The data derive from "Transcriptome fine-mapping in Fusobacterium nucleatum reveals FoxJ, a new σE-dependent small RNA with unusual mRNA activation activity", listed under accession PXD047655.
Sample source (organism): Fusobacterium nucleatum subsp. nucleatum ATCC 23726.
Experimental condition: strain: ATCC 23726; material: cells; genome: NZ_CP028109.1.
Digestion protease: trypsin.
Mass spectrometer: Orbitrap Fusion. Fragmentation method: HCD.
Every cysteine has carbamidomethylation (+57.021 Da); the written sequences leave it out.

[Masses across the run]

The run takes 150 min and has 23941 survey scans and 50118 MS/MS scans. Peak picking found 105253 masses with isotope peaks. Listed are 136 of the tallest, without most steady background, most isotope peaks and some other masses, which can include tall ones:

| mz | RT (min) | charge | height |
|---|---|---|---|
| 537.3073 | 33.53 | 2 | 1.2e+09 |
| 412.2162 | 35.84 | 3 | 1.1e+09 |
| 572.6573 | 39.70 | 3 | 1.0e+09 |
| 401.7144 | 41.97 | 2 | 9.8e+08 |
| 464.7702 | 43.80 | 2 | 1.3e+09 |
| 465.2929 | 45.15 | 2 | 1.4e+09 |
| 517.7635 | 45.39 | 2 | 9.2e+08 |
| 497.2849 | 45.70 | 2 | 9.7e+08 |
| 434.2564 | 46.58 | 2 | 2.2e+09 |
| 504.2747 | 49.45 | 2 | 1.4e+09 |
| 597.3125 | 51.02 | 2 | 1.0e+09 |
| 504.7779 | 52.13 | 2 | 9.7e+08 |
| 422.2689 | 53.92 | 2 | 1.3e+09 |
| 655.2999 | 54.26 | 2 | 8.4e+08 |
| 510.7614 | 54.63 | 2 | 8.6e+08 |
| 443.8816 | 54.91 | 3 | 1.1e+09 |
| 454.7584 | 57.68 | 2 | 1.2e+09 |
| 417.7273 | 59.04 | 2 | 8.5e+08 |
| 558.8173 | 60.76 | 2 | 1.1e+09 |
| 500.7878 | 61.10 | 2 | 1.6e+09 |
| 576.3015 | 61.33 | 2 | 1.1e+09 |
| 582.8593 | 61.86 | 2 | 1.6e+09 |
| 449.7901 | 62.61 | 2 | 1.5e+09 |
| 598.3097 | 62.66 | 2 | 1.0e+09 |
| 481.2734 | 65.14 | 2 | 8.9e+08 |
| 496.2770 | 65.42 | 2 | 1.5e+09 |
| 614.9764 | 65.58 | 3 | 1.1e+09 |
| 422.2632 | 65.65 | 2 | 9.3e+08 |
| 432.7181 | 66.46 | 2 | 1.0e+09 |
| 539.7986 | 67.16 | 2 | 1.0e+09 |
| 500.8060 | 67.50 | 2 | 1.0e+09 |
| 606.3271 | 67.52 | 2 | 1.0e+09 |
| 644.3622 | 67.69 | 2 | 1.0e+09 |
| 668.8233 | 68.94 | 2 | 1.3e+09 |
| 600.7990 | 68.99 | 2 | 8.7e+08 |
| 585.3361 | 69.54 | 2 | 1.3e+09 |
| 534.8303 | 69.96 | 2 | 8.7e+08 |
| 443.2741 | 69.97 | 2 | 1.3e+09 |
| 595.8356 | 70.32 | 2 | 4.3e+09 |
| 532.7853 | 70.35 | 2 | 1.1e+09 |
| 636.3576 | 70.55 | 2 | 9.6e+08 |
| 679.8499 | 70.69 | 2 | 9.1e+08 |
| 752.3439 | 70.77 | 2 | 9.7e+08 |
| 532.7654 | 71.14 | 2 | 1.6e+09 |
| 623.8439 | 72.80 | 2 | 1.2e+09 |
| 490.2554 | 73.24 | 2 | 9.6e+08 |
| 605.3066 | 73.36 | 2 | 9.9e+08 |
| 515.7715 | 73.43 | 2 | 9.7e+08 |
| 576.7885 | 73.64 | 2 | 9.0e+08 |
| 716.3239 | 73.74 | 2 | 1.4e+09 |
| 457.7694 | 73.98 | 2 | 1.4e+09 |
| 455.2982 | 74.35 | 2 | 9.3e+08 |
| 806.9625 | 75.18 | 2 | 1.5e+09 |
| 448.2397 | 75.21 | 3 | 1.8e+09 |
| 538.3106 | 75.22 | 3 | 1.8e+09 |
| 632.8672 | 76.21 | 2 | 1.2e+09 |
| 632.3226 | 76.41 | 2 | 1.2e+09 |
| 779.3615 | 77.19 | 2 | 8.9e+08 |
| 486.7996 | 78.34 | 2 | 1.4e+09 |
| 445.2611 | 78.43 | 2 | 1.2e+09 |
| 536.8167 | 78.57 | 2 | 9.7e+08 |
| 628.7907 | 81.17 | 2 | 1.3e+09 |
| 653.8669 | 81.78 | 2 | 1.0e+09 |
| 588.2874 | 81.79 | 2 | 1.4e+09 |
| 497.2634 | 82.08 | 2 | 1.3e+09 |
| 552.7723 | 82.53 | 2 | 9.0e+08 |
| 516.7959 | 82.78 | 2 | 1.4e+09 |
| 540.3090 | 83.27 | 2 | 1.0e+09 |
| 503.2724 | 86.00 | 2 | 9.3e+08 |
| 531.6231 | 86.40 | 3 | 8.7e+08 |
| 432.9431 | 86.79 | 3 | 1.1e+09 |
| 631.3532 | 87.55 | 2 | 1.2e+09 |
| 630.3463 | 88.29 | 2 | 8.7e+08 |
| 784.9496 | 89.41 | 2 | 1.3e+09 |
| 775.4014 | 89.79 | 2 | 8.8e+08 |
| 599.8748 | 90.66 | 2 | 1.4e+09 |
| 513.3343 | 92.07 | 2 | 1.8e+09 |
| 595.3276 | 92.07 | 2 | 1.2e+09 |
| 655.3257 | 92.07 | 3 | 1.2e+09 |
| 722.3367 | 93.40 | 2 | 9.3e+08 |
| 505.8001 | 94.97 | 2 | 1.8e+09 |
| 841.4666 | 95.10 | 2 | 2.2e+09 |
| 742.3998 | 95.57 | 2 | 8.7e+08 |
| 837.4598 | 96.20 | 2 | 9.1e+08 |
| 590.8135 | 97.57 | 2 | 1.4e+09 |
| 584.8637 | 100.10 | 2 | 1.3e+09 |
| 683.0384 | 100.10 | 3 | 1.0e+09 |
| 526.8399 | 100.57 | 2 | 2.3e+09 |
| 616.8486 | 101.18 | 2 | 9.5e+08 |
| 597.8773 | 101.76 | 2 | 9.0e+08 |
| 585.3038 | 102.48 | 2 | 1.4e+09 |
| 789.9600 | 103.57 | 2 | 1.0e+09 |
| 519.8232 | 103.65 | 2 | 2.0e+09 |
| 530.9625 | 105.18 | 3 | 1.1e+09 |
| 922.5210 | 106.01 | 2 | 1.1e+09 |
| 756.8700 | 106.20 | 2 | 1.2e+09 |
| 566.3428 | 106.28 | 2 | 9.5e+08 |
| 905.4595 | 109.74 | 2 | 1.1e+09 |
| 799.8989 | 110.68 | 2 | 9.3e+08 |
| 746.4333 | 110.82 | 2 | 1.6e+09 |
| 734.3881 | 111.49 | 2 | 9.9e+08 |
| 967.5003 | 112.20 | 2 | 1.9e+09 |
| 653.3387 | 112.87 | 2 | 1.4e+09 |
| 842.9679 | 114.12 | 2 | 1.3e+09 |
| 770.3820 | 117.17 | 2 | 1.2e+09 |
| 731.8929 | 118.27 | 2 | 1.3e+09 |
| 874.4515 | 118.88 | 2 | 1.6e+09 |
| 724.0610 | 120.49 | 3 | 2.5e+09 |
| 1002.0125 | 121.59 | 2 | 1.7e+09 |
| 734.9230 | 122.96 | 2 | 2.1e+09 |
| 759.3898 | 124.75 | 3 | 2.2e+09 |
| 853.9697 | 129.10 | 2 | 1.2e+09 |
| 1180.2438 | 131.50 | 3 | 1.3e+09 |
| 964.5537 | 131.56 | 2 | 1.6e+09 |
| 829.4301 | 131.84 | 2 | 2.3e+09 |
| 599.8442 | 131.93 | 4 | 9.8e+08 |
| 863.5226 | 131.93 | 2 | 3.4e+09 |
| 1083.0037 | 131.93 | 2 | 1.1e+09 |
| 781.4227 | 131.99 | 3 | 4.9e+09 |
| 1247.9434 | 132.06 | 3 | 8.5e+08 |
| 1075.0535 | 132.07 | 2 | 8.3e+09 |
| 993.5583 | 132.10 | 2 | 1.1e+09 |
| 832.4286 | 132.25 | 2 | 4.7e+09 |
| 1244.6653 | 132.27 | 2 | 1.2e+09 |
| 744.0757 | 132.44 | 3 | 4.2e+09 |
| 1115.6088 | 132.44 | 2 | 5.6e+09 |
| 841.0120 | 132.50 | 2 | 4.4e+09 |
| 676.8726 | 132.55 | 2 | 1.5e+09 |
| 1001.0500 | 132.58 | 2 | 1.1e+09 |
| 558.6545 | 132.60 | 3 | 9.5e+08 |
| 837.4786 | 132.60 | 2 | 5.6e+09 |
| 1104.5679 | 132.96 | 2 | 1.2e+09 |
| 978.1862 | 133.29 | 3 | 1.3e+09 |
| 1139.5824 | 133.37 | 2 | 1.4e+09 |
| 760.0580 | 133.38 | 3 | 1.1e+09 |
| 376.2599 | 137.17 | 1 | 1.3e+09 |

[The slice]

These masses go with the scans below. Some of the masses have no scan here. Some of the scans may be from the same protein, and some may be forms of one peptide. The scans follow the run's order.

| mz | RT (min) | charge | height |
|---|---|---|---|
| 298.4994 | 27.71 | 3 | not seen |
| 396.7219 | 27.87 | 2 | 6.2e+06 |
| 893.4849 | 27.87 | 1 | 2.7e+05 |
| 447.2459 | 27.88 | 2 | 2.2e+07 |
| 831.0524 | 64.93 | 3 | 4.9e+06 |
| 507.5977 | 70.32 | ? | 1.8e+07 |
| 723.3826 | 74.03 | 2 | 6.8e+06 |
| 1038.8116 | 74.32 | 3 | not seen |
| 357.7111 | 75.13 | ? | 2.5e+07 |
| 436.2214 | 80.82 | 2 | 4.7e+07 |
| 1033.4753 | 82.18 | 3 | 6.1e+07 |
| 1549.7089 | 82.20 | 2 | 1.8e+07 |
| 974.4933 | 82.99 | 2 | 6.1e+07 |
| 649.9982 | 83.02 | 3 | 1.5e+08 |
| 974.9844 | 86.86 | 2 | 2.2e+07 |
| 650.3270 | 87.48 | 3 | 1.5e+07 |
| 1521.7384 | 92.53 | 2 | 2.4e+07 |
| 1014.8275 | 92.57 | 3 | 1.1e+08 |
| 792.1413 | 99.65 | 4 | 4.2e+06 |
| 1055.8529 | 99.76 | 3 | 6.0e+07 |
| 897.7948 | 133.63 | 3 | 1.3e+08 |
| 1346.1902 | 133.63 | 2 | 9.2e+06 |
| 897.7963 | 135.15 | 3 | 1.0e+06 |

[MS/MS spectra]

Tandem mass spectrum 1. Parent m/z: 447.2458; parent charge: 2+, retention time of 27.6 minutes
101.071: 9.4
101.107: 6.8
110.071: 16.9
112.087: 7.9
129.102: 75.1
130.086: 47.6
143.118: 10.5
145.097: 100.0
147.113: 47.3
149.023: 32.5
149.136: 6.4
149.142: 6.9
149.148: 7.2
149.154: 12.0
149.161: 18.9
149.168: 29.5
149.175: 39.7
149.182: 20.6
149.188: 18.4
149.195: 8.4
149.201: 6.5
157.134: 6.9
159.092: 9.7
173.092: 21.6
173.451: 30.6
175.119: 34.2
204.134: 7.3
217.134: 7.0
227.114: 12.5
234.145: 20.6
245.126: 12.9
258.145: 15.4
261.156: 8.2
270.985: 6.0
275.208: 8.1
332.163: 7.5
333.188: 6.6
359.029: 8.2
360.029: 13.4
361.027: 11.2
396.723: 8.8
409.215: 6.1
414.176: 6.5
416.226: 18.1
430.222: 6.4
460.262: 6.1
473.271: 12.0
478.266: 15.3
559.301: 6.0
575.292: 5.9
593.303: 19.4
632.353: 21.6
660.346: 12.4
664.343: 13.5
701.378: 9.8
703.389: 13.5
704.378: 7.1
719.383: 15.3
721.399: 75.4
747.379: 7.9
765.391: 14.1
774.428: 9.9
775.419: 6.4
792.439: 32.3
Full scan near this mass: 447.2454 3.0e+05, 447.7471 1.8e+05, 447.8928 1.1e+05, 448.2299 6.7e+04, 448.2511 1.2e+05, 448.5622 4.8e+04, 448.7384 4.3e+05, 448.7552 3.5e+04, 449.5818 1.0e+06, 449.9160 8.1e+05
Matches:
* TASRPFSK (99%)
Source protein: 3-oxoacyl-[acyl-carrier-protein] synthase 2 (fabF, D5RC74)
Labelled peaks: {"immonium K": 101.107, "immonium R-NH3": 112.087, "y1-H2O": 129.102, "y1-NH3": 130.086, "a2": 145.097, "y1": 147.113, "b2": 173.092, "y2": 234.145, "PFS internal": 332.163, "y7++": 396.723, "b4": 416.226, "y4": 478.266, "a6": 632.353, "b6": 660.346, "y6-H2O": 703.389, "y6-NH3": 704.378, "a7": 719.383, "y6": 721.399, "b7": 747.379, "y7-H2O": 774.428, "y7": 792.439}

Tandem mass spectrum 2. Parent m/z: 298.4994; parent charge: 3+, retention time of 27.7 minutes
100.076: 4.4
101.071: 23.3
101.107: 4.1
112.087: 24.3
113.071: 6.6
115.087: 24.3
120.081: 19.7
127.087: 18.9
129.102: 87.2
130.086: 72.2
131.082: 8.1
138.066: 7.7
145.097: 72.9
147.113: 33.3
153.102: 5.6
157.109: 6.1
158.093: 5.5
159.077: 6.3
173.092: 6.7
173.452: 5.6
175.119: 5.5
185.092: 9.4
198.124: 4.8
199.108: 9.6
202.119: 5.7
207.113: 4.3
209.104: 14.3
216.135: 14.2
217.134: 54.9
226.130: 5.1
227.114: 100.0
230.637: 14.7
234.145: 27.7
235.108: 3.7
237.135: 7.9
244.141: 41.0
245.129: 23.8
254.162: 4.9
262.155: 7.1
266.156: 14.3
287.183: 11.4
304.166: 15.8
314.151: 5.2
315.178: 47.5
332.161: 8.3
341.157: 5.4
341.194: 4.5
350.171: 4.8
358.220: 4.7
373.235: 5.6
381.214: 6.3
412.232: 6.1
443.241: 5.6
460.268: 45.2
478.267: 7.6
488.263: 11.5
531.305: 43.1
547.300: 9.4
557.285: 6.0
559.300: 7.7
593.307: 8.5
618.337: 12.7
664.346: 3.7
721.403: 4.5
The same neutral mass as scan 1, in a different charge state and at about the same time. Shared peaks include that scan's b2, y1, y2, y4 and y6.
Matches:
* TASRPFSK (99%)
Source protein: 3-oxoacyl-[acyl-carrier-protein] synthase 2 (fabF, D5RC74)
Labelled peaks: {"immonium K": 101.107, "immonium R-NH3": 112.087, "immonium F": 120.081, "y1-H2O": 129.102, "y1-NH3": 130.086, "a2": 145.097, "y1": 147.113, "b2": 173.092, "y2-H2O": 216.135, "y2": 234.145, "PFS-H2O internal": 314.151, "ASR internal": 315.178, "PFS internal": 332.161, "SRP internal": 341.194, "y3": 381.214, "ASRP internal": 412.232, "y4": 478.267, "SRPF internal": 488.263, "y6": 721.403}

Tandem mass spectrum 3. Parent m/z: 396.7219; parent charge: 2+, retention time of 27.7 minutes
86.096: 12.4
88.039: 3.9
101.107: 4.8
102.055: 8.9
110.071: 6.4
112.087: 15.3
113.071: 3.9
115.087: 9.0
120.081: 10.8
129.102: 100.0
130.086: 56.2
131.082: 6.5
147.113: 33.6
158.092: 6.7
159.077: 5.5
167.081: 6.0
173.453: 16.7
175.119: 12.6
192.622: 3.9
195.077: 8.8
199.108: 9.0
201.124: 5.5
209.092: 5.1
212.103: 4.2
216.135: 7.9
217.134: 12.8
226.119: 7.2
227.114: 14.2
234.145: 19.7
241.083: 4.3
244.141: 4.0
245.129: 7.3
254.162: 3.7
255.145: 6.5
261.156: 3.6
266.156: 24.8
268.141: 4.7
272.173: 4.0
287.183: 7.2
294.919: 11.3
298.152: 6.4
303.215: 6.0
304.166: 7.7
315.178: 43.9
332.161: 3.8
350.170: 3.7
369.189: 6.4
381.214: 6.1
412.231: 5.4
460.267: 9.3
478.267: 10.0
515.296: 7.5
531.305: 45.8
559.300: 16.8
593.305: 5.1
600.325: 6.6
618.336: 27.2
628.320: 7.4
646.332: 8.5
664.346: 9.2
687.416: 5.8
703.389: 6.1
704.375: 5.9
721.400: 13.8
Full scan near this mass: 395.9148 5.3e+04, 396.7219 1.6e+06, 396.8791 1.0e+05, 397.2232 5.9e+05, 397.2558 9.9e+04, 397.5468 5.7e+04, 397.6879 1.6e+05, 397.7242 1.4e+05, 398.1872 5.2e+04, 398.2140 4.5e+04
Against scan 2, this peptide measures about 101.05 Da lighter. Shared peaks include that scan's y1, y2, y3, y4 and y6.
Matches:
* ASRPFSK (99%)
Source protein: 3-oxoacyl-[acyl-carrier-protein] synthase 2 (fabF, D5RC74)
Labelled peaks: {"immonium K": 101.107, "immonium R-NH3": 112.087, "immonium F": 120.081, "y1-H2O": 129.102, "y1-NH3": 130.086, "a2": 131.082, "y1": 147.113, "b2": 159.077, "y2-H2O": 216.135, "y2": 234.145, "a3": 287.183, "b3-NH3": 298.152, "b3": 315.178, "PFS internal": 332.161, "y3": 381.214, "b4": 412.231, "y4": 478.267, "a5": 531.305, "b5": 559.300, "a6": 618.336, "b6-H2O": 628.320, "b6": 646.332, "y6-H2O": 703.389, "y6-NH3": 704.375, "y6": 721.400}

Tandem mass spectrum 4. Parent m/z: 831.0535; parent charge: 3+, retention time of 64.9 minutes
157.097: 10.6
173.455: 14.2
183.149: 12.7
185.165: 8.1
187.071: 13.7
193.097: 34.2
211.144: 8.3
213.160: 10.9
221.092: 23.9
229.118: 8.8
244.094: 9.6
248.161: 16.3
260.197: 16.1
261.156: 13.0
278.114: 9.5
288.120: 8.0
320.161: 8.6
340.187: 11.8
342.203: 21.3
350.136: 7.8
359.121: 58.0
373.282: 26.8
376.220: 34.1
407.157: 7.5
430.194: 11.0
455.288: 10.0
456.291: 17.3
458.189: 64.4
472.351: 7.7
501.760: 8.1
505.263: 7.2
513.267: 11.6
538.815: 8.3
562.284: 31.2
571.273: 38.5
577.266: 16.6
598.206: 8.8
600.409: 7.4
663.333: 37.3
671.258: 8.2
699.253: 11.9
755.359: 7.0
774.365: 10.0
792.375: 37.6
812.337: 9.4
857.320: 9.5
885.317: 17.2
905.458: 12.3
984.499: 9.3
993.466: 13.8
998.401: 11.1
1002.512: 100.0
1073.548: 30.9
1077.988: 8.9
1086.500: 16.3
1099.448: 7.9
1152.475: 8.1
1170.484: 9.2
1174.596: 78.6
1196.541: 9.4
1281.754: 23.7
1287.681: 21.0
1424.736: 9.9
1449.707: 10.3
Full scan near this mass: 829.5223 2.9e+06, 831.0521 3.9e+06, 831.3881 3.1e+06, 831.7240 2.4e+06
Matches:
* VGYGETCDANHITAPIETGEGATK (99%)
Source protein: 3-oxoacyl-[acyl-carrier-protein] synthase 2 (fabF, D5RC74)
Labelled peaks: {"b2": 157.097, "PI-CO internal": 183.149, "GE internal": 187.071, "GY-CO internal": 193.097, "PI internal": 211.144, "GY internal": 221.092, "GEG internal": 244.094, "y2": 248.161, "GYG internal": 278.114, "GET internal": 288.120, "b3": 320.161, "PIE internal": 340.187, "YGE internal": 350.136, "y4": 376.220, "GYGE internal": 407.157, "y10++": 501.760, "y5": 505.263, "y6": 562.284, "y7": 663.333, "y8-H2O": 774.365, "y8": 792.375, "y9": 905.458, "y10-H2O": 984.499, "y19++": 993.466, "y10": 1002.512, "y11": 1073.548, "y21++": 1086.500, "y12": 1174.596, "y23++": 1196.541, "y13": 1287.681, "y14": 1424.736}

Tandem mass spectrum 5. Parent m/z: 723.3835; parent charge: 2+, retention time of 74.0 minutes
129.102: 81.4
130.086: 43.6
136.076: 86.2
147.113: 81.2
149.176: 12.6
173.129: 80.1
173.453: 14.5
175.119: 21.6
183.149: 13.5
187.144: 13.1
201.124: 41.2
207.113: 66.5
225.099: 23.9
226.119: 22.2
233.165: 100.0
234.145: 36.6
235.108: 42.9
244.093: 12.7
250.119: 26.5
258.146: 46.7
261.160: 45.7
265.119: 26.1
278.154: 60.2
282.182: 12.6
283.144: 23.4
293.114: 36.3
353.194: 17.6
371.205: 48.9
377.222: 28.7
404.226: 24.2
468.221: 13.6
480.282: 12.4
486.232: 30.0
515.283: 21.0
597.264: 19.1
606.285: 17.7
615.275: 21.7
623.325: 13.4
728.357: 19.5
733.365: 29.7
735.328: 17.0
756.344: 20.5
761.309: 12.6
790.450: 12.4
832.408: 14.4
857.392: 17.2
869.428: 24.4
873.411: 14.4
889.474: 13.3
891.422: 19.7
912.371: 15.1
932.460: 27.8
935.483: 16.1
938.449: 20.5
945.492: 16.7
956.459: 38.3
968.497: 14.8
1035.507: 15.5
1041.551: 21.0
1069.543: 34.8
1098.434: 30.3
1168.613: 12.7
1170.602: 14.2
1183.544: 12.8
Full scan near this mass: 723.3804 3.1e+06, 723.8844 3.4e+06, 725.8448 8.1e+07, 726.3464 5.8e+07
Matches:
* SLGFGGHNSVIVMK (99%)
Source protein: 3-oxoacyl-[acyl-carrier-protein] synthase 2 (fabF, D5RC74)
Labelled peaks: {"y1-H2O": 129.102, "y1-NH3": 130.086, "y1": 147.113, "a2": 173.129, "b2": 201.124, "b3": 258.146, "y2": 278.154, "y3": 377.222, "y12++": 623.325, "y7": 790.450, "b9": 857.392, "b10-H2O": 938.449, "b10": 956.459, "y10": 1041.551, "b11": 1069.543, "b12": 1168.613, "y11-H2O": 1170.602}

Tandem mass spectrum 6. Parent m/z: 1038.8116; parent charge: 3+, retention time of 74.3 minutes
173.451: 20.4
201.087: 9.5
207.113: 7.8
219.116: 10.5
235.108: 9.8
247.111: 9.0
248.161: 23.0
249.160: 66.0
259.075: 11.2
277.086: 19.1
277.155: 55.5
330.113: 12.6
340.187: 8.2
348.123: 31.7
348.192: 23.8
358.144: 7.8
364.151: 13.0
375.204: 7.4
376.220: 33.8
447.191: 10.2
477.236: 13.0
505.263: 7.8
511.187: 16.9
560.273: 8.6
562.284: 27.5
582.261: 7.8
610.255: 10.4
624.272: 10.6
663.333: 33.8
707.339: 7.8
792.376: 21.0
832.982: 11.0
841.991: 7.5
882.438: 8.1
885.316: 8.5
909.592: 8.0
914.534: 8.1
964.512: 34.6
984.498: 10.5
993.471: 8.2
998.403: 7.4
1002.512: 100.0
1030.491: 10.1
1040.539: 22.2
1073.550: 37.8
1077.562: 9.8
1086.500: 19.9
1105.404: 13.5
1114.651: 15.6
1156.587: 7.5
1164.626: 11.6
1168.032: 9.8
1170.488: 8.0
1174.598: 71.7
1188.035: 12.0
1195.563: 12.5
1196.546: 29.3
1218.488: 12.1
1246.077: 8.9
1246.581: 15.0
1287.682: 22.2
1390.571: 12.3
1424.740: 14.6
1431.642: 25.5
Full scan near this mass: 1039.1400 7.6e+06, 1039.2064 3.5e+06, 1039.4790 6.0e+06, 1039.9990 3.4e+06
Relative to scan 4, this peptide measures about 623.27 Da heavier. The peaks in common include scan 4's y10, y11, y12, y13, y14, y19++, y21++ and y23++.
Matches:
* IYAEM(+15.99)VGYGETCDANHITAPIETGEGATK (99%)
Source protein: 3-oxoacyl-[acyl-carrier-protein] synthase 2 (fabF, D5RC74)
Labelled peaks: {"AE internal": 201.087, "YA-CO internal": 207.113, "M(+15.99)V-CO internal": 219.116, "YA internal": 235.108, "M(+15.99)V internal": 247.111, "y2": 248.161, "a2": 249.160, "EM(+15.99)-H2O internal": 259.075, "EM(+15.99) internal": 277.086, "b2": 277.155, "AEM(+15.99)-H2O internal": 330.113, "PIE internal": 340.187, "AEM(+15.99) internal": 348.123, "b3": 348.192, "YAE internal": 364.151, "y4": 376.220, "AEM(+15.99)V internal": 447.191, "b4": 477.236, "y5": 505.263, "YAEM(+15.99) internal": 511.187, "b5-CH4SO": 560.273, "y6": 562.284, "b5": 624.272, "y7": 663.333, "y8": 792.376, "y10-H2O": 984.498, "y19++": 993.471, "y10": 1002.512, "y11": 1073.550, "y21++": 1086.500, "y12-H2O": 1156.587, "y22++": 1168.032, "y12": 1174.598, "y23-NH3++": 1188.035, "y23++": 1196.546, "y24++": 1246.077, "y24++ iso1": 1246.581, "y13": 1287.682, "b12": 1390.571, "y14": 1424.740}

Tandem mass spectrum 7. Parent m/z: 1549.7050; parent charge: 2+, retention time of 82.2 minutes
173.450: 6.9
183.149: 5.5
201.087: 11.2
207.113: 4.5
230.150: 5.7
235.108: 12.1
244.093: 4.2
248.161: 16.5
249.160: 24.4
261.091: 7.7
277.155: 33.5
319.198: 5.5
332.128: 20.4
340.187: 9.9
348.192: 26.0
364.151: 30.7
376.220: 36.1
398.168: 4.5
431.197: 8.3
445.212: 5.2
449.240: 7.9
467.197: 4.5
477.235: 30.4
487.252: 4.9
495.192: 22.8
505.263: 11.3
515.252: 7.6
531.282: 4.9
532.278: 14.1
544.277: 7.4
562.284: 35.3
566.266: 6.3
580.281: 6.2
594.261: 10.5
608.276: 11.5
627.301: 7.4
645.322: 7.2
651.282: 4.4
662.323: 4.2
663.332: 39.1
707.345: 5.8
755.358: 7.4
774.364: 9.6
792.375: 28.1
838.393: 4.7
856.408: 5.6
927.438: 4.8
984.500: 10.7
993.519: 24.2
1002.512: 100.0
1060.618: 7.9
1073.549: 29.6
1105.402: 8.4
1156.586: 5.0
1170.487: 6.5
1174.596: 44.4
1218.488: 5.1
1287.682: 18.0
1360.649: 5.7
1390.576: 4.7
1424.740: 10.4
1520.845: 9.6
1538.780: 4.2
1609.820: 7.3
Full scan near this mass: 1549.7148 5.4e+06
Relative to scan 6, this peptide measures about 16.02 Da lighter. Recurring here: scan 6's y6, y7, y8, y10, y11, y12, y13 and y14.
Matches:
* IYAEMVGYGETCDANHITAPIETGEGATK (99%)
Source protein: 3-oxoacyl-[acyl-carrier-protein] synthase 2 (fabF, D5RC74)
Labelled peaks: {"AE internal": 201.087, "YA-CO internal": 207.113, "y2-H2O": 230.150, "YA internal": 235.108, "GEG internal": 244.093, "y2": 248.161, "a2": 249.160, "EM internal": 261.091, "b2": 277.155, "y3": 319.198, "AEM internal": 332.128, "PIE internal": 340.187, "b3": 348.192, "YAE internal": 364.151, "y4": 376.220, "AEMV internal": 431.197, "a4": 449.240, "b4": 477.235, "y5-H2O": 487.252, "YAEM internal": 495.192, "y5": 505.263, "y6-H2O": 544.277, "y6": 562.284, "a5": 580.281, "b5": 608.276, "PIETGE internal": 627.301, "y7-H2O": 645.322, "y7": 663.332, "b6": 707.345, "y8-H2O": 774.364, "y8": 792.375, "b8": 927.438, "y10-H2O": 984.500, "y10": 1002.512, "y11": 1073.549, "y12-H2O": 1156.586, "y12": 1174.596, "y13": 1287.682, "y14": 1424.740, "y15": 1538.780, "y16": 1609.820}

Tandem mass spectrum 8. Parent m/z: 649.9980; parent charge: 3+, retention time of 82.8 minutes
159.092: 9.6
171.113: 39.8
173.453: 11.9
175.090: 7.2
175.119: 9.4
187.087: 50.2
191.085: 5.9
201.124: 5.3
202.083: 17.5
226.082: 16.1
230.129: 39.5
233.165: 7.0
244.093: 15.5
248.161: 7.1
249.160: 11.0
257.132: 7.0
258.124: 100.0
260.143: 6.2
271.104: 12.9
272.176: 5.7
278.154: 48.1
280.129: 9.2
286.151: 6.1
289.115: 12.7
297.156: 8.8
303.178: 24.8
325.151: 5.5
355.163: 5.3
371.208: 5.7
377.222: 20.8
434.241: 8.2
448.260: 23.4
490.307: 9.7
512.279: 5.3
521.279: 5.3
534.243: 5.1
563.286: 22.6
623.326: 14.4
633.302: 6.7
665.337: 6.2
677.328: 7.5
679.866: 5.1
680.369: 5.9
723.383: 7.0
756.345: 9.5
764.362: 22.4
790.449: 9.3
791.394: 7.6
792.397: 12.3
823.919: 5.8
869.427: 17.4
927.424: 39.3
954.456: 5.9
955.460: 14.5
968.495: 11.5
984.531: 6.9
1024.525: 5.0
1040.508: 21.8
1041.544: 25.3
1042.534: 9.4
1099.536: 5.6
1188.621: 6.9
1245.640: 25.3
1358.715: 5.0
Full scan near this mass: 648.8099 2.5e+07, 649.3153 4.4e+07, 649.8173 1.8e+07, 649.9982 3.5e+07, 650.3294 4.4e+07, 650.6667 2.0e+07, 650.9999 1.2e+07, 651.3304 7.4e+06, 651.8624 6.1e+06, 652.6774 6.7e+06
Against scan 5, the neutral mass is about 502.22 Da heavier. The peaks in common include scan 5's y2, y3, y7, y10 and y12++.
Matches:
* VAMSNSLGFGGHNSVIVMK (99%)
Source protein: 3-oxoacyl-[acyl-carrier-protein] synthase 2 (fabF, D5RC74)
Labelled peaks: {"b2": 171.113, "y2-H2O": 260.143, "SNS-H2O internal": 271.104, "y2": 278.154, "SNS internal": 289.115, "y3": 377.222, "y4": 490.307, "y10-H2O++": 512.279, "y10++": 521.279, "y12++": 623.326, "y13++": 679.866, "y13++ iso1": 680.369, "y14++": 723.383, "y7": 790.449, "y16++": 823.919, "y9": 984.531, "y10-NH3": 1024.525, "y10": 1041.544, "y11": 1188.621, "y12": 1245.640, "y13": 1358.715}
Likely interfering peptide: ENVYDLEWTK, charge 2, m/z 648.81; its peaks: b2 244.093, y2 248.161, y3 434.241, y4 563.286, y6 791.394, y7 954.456

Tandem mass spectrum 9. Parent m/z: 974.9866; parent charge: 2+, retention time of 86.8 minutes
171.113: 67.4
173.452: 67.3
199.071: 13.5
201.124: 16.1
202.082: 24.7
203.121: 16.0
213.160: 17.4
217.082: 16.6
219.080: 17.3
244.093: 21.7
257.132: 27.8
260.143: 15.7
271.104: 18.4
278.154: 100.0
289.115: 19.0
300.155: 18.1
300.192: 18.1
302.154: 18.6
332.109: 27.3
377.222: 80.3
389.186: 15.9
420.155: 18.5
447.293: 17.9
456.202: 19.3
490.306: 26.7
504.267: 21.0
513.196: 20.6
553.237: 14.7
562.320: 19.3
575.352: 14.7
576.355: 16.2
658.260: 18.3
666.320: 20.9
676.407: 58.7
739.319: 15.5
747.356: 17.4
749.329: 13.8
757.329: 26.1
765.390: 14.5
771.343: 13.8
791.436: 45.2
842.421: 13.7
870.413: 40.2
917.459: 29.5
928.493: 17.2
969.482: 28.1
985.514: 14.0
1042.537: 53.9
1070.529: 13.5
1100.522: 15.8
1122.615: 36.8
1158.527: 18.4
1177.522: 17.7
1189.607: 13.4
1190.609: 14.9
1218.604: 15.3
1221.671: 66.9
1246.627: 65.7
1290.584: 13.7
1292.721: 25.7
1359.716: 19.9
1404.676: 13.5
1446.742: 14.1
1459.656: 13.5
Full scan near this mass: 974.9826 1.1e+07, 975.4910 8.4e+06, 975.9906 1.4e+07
Compared with scan 8, the neutral mass is about 0.99 Da heavier. Shared peaks include scan 8's b2, y2, y3 and y4. Moved by the same mass: that scan's y7 to 791.436, y9 to 985.514, y10 to 1042.537, y11 to 1189.607, y12 to 1246.627.
Matches:
* VAMSNSLGFGGHN(+0.98)SVIVMK (99%)
Source protein: 3-oxoacyl-[acyl-carrier-protein] synthase 2 (fabF, D5RC74)
Labelled peaks: {"b2": 171.113, "y2-H2O": 260.143, "SNS-H2O internal": 271.104, "y2": 278.154, "SNS internal": 289.115, "SVI internal": 300.192, "b3": 302.154, "y3": 377.222, "b4": 389.186, "MSNS internal": 420.155, "y4": 490.306, "y6": 676.407, "y7": 791.436, "y8": 928.493, "y9": 985.514, "y10": 1042.537, "b12": 1158.527, "y11": 1189.607, "y11 iso1": 1190.609, "y12": 1246.627, "y13": 1359.716, "y14": 1446.742, "b15": 1459.656}

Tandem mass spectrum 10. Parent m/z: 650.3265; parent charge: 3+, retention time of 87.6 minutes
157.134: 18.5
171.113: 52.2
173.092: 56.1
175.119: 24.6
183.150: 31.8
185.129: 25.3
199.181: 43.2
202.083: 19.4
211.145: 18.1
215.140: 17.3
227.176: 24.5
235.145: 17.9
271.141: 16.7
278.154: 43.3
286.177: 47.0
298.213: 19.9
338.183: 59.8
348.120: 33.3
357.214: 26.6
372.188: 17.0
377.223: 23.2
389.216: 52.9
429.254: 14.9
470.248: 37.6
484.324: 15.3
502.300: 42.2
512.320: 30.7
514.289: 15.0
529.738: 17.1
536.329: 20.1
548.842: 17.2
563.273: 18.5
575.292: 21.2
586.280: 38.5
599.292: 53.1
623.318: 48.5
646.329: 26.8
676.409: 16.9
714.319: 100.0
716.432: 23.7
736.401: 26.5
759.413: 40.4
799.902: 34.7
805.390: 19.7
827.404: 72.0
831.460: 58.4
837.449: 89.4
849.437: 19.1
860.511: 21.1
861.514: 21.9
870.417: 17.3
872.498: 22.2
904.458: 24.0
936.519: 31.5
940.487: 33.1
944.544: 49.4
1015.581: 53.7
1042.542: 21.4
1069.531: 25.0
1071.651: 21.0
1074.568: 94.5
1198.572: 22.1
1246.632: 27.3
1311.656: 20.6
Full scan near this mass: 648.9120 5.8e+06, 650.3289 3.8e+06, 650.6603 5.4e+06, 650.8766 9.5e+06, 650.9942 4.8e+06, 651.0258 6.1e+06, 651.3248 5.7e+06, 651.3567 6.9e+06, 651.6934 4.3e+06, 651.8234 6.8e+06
Same neutral mass as scan 9, in a different charge state. The peaks in common include scan 9's b2, y2, y3, y6, y10 and y12.
Matches:
* VAMSNSLGFGGHN(+0.98)SVIVMK (80%)
Source protein: 3-oxoacyl-[acyl-carrier-protein] synthase 2 (fabF, D5RC74), if the peptide is right
Labelled peaks: {"b2": 171.113, "y2": 278.154, "y3": 377.223, "y6": 676.409, "b17-H2O++": 827.404, "y10": 1042.542, "y12": 1246.632}

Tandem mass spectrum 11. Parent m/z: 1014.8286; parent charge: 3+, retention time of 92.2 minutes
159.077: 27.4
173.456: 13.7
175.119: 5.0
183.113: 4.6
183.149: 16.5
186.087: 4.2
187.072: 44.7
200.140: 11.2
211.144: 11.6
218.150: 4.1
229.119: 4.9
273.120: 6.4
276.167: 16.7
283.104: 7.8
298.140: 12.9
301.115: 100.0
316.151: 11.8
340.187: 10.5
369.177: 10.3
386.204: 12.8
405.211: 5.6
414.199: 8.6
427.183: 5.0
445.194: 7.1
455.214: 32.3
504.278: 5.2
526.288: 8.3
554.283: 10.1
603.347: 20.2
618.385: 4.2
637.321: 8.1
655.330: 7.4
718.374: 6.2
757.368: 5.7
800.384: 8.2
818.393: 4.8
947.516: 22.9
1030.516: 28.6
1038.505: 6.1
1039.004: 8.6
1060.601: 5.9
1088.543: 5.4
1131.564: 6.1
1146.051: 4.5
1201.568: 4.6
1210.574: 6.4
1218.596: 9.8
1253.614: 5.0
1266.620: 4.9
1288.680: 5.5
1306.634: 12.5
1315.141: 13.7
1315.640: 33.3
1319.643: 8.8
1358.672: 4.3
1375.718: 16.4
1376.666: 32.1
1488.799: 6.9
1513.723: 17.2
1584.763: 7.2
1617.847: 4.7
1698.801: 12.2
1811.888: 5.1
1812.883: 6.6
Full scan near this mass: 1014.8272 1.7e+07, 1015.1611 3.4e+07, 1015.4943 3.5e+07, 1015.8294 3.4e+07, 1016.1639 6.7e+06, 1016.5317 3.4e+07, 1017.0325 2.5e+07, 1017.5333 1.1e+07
Matches:
* DANIPLEDVTYINAHGTSTPTNDVVETR (99%)
Source protein: 3-oxoacyl-[acyl-carrier-protein] synthase 2 (fabF, D5RC74)
Labelled peaks: {"a2": 159.077, "y1": 175.119, "IP-CO internal": 183.149, "AN internal": 186.087, "b2": 187.072, "IP internal": 211.144, "VE internal": 229.119, "a3": 273.120, "y2": 276.167, "b3-H2O": 283.104, "DVT-H2O internal": 298.140, "b3": 301.115, "DVT internal": 316.151, "PLE internal": 340.187, "a4": 386.204, "y3": 405.211, "b4": 414.199, "EDVT internal": 445.194, "PLED internal": 455.214, "y4": 504.278, "PLEDV internal": 554.283, "y5": 603.347, "PLEDVT internal": 655.330, "y6": 718.374, "y14++": 757.368, "y9": 1030.516, "y19++": 1038.505, "y19++ iso1": 1039.004, "y10": 1131.564, "y11-NH3": 1201.568, "y11": 1218.596, "y23++": 1266.620, "y24-NH3++": 1306.634, "y24++": 1315.141, "y24++ iso1": 1315.640, "y12": 1319.643, "y13": 1376.666, "y14": 1513.723, "y15": 1584.763, "y16": 1698.801, "y17": 1811.888, "y17 iso1": 1812.883}

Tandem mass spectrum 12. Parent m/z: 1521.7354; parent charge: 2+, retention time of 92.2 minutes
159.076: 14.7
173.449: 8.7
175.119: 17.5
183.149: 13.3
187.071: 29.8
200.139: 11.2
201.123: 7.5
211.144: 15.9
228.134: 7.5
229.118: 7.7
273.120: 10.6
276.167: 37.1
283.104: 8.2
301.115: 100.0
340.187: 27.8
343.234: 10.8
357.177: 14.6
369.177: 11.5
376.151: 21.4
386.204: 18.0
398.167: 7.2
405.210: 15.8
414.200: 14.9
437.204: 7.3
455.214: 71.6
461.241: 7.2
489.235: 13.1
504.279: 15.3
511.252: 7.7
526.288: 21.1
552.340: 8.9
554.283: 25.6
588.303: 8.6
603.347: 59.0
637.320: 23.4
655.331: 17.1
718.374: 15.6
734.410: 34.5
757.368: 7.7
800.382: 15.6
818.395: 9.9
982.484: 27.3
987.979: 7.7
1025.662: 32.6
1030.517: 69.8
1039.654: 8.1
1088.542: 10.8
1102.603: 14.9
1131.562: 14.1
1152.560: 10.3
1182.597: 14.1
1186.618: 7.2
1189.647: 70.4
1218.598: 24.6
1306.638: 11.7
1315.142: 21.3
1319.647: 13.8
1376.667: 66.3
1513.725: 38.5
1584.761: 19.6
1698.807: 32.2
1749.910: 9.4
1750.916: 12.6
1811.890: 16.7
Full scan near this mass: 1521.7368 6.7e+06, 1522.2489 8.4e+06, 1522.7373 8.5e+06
The same neutral mass as scan 11, in a different charge state and at about the same time. The peaks in common include that scan's y12, y13, y14, y14++, y15, y16, y17 and y24++.
Matches:
* DANIPLEDVTYINAHGTSTPTNDVVETR (99%)
Source protein: 3-oxoacyl-[acyl-carrier-protein] synthase 2 (fabF, D5RC74)
Labelled peaks: {"a2": 159.076, "y1": 175.119, "IP-CO internal": 183.149, "b2": 187.071, "NI-CO internal": 200.139, "VT internal": 201.123, "IP internal": 211.144, "NI internal": 228.134, "VE internal": 229.118, "a3": 273.120, "y2": 276.167, "b3-H2O": 283.104, "b3": 301.115, "PLE internal": 340.187, "a4": 386.204, "y3": 405.210, "b4": 414.200, "PLED internal": 455.214, "y4": 504.279, "b5": 511.252, "PLEDV internal": 554.283, "y5": 603.347, "PLEDVT internal": 655.331, "y6": 718.374, "y14++": 757.368, "y18++": 987.979, "y9": 1030.517, "y10": 1131.562, "y11": 1218.598, "y24-NH3++": 1306.638, "y24++": 1315.142, "y12": 1319.647, "y13": 1376.667, "y14": 1513.725, "y15": 1584.761, "y16": 1698.807, "y17": 1811.890}

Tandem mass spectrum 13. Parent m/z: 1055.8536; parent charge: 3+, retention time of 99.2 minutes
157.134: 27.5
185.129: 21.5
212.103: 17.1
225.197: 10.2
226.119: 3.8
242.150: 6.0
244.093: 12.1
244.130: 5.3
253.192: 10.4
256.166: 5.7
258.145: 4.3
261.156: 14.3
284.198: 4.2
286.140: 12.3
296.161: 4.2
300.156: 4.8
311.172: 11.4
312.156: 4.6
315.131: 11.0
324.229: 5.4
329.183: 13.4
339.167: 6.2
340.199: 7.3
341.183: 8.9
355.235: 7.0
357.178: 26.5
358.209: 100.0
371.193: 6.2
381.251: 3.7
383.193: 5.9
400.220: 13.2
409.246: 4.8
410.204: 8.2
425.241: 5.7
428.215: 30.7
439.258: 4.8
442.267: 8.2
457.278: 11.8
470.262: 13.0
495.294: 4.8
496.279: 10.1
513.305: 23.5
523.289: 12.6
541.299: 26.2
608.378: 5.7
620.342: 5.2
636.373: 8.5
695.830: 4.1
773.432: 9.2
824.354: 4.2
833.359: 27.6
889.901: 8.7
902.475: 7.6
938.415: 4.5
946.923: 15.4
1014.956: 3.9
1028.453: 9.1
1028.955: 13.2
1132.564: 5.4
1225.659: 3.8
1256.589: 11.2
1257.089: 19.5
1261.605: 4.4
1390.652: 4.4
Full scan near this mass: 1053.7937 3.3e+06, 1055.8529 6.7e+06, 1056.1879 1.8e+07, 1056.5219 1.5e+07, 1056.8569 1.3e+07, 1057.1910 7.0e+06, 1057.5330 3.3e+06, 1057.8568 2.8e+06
Matches:
* AIADGIIPPTINLHETEEECDLNYVPNK (90%)
Source protein: 3-oxoacyl-[acyl-carrier-protein] synthase 2 (fabF, D5RC74)
Labelled peaks: {"a2": 157.134, "b2": 185.129, "PN internal": 212.103, "ADG internal": 244.093, "y2-NH3": 244.130, "b3": 256.166, "y2": 261.156, "GII internal": 284.198, "DGI internal": 286.140, "PPT internal": 296.161, "IAD internal": 300.156, "VPN internal": 311.172, "IIP internal": 324.229, "TIN internal": 329.183, "y3-H2O": 340.199, "y3-NH3": 341.183, "IADG internal": 357.178, "y3": 358.209, "b4": 371.193, "GIIP internal": 381.251, "a5": 400.220, "IPPT internal": 409.246, "b5-H2O": 410.204, "b5": 428.215, "TINL internal": 442.267, "y4": 457.278, "a6": 513.305, "b6-H2O": 523.289, "b6": 541.299, "y5": 620.342, "b7-H2O": 636.373, "y21++": 1256.589, "y21++ iso1": 1257.089}

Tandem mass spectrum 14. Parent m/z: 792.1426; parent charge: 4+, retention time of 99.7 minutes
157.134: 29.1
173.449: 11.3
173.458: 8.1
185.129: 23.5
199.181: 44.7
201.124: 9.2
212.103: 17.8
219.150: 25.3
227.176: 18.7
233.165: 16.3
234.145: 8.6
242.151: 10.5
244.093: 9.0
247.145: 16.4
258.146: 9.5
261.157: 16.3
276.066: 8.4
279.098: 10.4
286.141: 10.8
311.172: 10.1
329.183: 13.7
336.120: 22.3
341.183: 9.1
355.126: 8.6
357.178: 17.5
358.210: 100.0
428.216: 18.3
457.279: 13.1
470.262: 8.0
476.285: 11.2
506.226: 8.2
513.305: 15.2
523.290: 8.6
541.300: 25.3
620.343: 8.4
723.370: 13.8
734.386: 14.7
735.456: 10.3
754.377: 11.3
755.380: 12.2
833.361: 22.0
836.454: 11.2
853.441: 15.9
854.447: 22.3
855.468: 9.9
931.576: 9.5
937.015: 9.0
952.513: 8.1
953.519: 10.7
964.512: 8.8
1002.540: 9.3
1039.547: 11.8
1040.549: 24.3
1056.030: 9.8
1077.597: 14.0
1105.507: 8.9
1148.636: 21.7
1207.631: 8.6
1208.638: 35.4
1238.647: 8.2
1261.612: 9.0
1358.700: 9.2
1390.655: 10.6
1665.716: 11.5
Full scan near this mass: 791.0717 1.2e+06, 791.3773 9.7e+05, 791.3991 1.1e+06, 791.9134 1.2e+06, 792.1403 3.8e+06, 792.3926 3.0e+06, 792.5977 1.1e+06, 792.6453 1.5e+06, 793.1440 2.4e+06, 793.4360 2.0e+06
Same neutral mass as scan 13, in a different charge state and at about the same time. Recurring here: that scan's b2, b5, b6, y2, y3, y4 and y5.
Matches:
* AIADGIIPPTINLHETEEECDLNYVPNK (90%)
Source protein: 3-oxoacyl-[acyl-carrier-protein] synthase 2 (fabF, D5RC74)
Labelled peaks: {"a2": 157.134, "b2": 185.129, "ADG internal": 244.093, "y2": 261.157, "DGI internal": 286.141, "VPN internal": 311.172, "TIN internal": 329.183, "y3-NH3": 341.183, "IADG internal": 357.178, "y3": 358.210, "b5": 428.216, "y4": 457.279, "DLNY internal": 506.226, "a6": 513.305, "b6-H2O": 523.290, "b6": 541.300, "y5": 620.343, "y6": 734.386, "y9-NH3": 1105.507}

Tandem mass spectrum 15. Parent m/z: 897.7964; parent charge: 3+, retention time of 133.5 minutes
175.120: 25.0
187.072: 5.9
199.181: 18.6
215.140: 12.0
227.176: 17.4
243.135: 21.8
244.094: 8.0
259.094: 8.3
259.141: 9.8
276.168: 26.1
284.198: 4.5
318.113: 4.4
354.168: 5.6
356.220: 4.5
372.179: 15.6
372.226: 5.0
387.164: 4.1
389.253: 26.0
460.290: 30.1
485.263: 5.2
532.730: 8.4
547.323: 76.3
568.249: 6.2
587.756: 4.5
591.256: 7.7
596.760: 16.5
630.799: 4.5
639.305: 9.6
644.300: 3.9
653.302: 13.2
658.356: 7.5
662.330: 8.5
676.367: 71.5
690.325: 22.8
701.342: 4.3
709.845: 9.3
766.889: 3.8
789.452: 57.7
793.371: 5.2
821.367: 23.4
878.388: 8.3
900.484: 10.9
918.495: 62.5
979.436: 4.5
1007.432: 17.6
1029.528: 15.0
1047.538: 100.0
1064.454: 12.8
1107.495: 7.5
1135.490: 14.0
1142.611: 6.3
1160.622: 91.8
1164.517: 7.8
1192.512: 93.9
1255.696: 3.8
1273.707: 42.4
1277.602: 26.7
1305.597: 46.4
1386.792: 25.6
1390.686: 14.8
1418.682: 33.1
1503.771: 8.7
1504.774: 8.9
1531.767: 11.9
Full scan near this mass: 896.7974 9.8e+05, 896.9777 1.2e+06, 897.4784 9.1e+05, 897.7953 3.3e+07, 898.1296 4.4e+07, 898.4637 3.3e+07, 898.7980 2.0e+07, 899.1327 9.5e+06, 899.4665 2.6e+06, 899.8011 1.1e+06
Matches:
* DRDGFVMGEGAGILILEELESALTR (99%)
Source protein: 3-oxoacyl-[acyl-carrier-protein] synthase 2 (fabF, D5RC74)
Labelled peaks: {"y1": 175.120, "GE internal": 187.072, "IL-CO internal": 199.181, "LT internal": 215.140, "IL internal": 227.176, "LE internal": 243.135, "GEG internal": 244.094, "EE internal": 259.094, "y2-NH3": 259.141, "y2": 276.168, "GIL internal": 284.198, "MGE internal": 318.113, "LEE-H2O internal": 354.168, "ILE internal": 356.220, "LEE internal": 372.179, "y3-NH3": 372.226, "b3": 387.164, "y3": 389.253, "y4": 460.290, "ILEE internal": 485.263, "b10++": 532.730, "y5": 547.323, "b11++": 568.249, "b12-H2O++": 587.756, "b5": 591.256, "b12++": 596.760, "b13-H2O++": 644.300, "b13++": 653.302, "y6-H2O": 658.356, "a6": 662.330, "y6": 676.367, "b6": 690.325, "b14++": 709.845, "y7": 789.452, "a7": 793.371, "b7": 821.367, "b8": 878.388, "y8-H2O": 900.484, "y8": 918.495, "a9": 979.436, "b9": 1007.432, "y9-H2O": 1029.528, "y9": 1047.538, "b10": 1064.454, "a11": 1107.495, "b11": 1135.490, "y10-H2O": 1142.611, "y10": 1160.622, "a12": 1164.517, "b12": 1192.512, "y11-H2O": 1255.696, "y11": 1273.707, "a13": 1277.602, "b13": 1305.597, "y12": 1386.792, "a14": 1390.686, "b14": 1418.682, "a15": 1503.771, "a15 iso1": 1504.774, "b15": 1531.767}

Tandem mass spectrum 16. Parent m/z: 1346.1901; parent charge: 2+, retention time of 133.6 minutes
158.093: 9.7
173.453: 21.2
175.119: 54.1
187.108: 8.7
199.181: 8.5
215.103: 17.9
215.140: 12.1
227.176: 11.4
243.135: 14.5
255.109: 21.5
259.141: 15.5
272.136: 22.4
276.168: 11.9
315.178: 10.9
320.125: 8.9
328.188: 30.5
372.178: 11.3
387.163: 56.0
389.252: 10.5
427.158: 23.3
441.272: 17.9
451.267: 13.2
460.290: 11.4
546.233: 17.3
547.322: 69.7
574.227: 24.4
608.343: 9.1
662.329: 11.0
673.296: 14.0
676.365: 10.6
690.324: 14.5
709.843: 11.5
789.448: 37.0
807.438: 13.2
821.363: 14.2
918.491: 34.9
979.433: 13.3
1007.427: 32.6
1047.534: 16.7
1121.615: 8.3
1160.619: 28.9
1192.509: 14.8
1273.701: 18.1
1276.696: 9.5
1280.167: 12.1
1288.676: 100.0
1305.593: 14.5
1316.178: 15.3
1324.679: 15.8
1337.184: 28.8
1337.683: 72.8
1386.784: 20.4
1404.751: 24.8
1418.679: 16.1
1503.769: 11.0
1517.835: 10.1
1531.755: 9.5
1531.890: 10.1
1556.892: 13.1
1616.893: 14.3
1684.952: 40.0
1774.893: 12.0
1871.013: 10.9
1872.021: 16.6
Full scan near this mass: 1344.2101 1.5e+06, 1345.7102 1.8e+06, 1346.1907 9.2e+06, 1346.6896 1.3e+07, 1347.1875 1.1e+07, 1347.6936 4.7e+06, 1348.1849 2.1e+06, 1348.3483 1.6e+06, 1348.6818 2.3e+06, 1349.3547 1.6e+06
Same neutral mass as scan 15, in a different charge state and at about the same time. Recurring here: scan 15's y5, y6, y7, y8, y9, y10, y11 and y12.
Matches:
* DRDGFVMGEGAGILILEELESALTR (99%)
Source protein: 3-oxoacyl-[acyl-carrier-protein] synthase 2 (fabF, D5RC74)
Labelled peaks: {"y1-NH3": 158.093, "y1": 175.119, "IL-CO internal": 199.181, "LT internal": 215.140, "IL internal": 227.176, "LE internal": 243.135, "b2-NH3": 255.109, "y2-NH3": 259.141, "b2": 272.136, "y2": 276.168, "DGF internal": 320.125, "LEE internal": 372.178, "b3": 387.163, "y3": 389.252, "b4-NH3": 427.158, "y4": 460.290, "y5": 547.322, "b5-NH3": 574.227, "a6": 662.329, "b6-NH3": 673.296, "y6": 676.365, "b6": 690.324, "b14++": 709.843, "y7": 789.448, "b7": 821.363, "y8": 918.491, "a9": 979.433, "b9": 1007.427, "y9": 1047.534, "y10": 1160.619, "b12": 1192.509, "y11": 1273.701, "y24-NH3++": 1280.167, "y24++": 1288.676, "b13": 1305.593, "precursor-H2O++": 1337.184, "precursor-NH3++": 1337.683, "y12": 1386.784, "b14": 1418.679, "a15": 1503.769, "b15": 1531.755, "y14": 1556.892, "y16": 1684.952, "y18": 1871.013, "y18 iso1": 1872.021}

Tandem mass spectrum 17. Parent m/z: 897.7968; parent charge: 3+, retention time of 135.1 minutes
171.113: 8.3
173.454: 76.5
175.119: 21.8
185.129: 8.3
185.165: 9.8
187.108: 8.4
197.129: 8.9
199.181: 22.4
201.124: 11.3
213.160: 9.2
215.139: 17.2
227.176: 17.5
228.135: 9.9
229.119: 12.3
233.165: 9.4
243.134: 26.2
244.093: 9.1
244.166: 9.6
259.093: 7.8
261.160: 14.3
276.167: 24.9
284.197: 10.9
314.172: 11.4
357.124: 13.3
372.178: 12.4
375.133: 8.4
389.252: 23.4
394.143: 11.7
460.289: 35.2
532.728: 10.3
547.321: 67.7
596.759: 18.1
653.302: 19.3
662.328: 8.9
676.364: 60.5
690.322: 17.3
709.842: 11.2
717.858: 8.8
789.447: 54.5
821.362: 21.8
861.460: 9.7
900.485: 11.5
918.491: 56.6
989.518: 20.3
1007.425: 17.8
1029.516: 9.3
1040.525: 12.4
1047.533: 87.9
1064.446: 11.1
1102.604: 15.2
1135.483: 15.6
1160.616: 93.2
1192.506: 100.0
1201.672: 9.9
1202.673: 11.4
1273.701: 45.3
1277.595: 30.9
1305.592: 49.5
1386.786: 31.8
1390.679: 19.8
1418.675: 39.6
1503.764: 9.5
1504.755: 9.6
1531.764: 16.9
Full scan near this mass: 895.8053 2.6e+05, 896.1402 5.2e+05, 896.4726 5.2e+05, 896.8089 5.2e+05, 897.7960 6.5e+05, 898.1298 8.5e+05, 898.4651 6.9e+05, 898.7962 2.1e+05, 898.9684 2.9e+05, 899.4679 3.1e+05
The same precursor as scan 15, but 2 min later. Shared peaks include that scan's y5, y6, y7, y8, y9, y10, y11 and y12.
Matches:
* DRDGFVMGEGAGILILEELESALTR (99%)
Source protein: 3-oxoacyl-[acyl-carrier-protein] synthase 2 (fabF, D5RC74)
Labelled peaks: {"GI internal": 171.113, "y1": 175.119, "AL internal": 185.129, "LT-H2O internal": 197.129, "IL-CO internal": 199.181, "LT internal": 215.139, "IL internal": 227.176, "LE internal": 243.134, "GEG internal": 244.093, "EE internal": 259.093, "y2": 276.167, "GIL internal": 284.197, "LEE internal": 372.178, "MGEG internal": 375.133, "y3": 389.252, "y4": 460.289, "b10++": 532.728, "y5": 547.321, "b12++": 596.759, "b13++": 653.302, "a6": 662.328, "y6": 676.364, "b6": 690.322, "b14++": 709.842, "y7": 789.447, "b7": 821.362, "y8-H2O": 900.485, "y8": 918.491, "b9": 1007.425, "y9-H2O": 1029.516, "y9": 1047.533, "b10": 1064.446, "b11": 1135.483, "y10": 1160.616, "b12": 1192.506, "y11": 1273.701, "a13": 1277.595, "b13": 1305.592, "y12": 1386.786, "a14": 1390.679, "b14": 1418.675, "a15": 1503.764, "a15 iso1": 1504.755, "b15": 1531.764}

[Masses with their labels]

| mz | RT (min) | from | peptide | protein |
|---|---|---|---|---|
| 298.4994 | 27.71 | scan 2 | TASRPFSK | fabF |
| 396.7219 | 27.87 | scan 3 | ASRPFSK | fabF |
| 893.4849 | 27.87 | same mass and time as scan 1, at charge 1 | TASRPFSK | fabF |
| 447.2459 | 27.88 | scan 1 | TASRPFSK | fabF |
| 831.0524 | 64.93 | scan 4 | VGYGETCDANHITAPIETGEGATK | fabF |
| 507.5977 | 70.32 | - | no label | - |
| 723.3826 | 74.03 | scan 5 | SLGFGGHNSVIVMK | fabF |
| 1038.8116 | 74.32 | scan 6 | IYAEM(+15.99)VGYGETCDANHITAPIETGEGATK | fabF |
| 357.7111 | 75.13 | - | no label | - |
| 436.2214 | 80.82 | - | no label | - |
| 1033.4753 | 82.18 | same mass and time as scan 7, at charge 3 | IYAEMVGYGETCDANHITAPIETGEGATK | fabF |
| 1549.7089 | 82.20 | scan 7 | IYAEMVGYGETCDANHITAPIETGEGATK | fabF |
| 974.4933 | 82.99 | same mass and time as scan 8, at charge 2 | VAMSNSLGFGGHNSVIVMK | fabF |
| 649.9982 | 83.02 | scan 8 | VAMSNSLGFGGHNSVIVMK | fabF |
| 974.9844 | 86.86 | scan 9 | VAMSNSLGFGGHN(+0.98)SVIVMK | fabF |
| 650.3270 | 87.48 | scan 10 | VAMSNSLGFGGHN(+0.98)SVIVMK (uncertain) | fabF, if the peptide is right |
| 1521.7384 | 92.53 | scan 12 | DANIPLEDVTYINAHGTSTPTNDVVETR | fabF |
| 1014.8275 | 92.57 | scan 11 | DANIPLEDVTYINAHGTSTPTNDVVETR | fabF |
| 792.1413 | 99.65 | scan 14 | AIADGIIPPTINLHETEEECDLNYVPNK | fabF |
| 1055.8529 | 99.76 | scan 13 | AIADGIIPPTINLHETEEECDLNYVPNK | fabF |
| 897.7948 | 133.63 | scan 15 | DRDGFVMGEGAGILILEELESALTR | fabF |
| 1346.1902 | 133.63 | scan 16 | DRDGFVMGEGAGILILEELESALTR | fabF |
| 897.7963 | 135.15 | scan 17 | DRDGFVMGEGAGILILEELESALTR | fabF |

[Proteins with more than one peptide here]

- Scans 1, 2, 3, 4, 5, 6, 7, 8, 9, 11, 12, 13, 14, 15, 16 and 17: 9 peptides of 3-oxoacyl-[acyl-carrier-protein] synthase 2 (fabF, D5RC74). These scans cover residues 217-249, 253-281, 289-316, 356-383 and 391-409 of its 413 residues. Scan 10 may belong here too.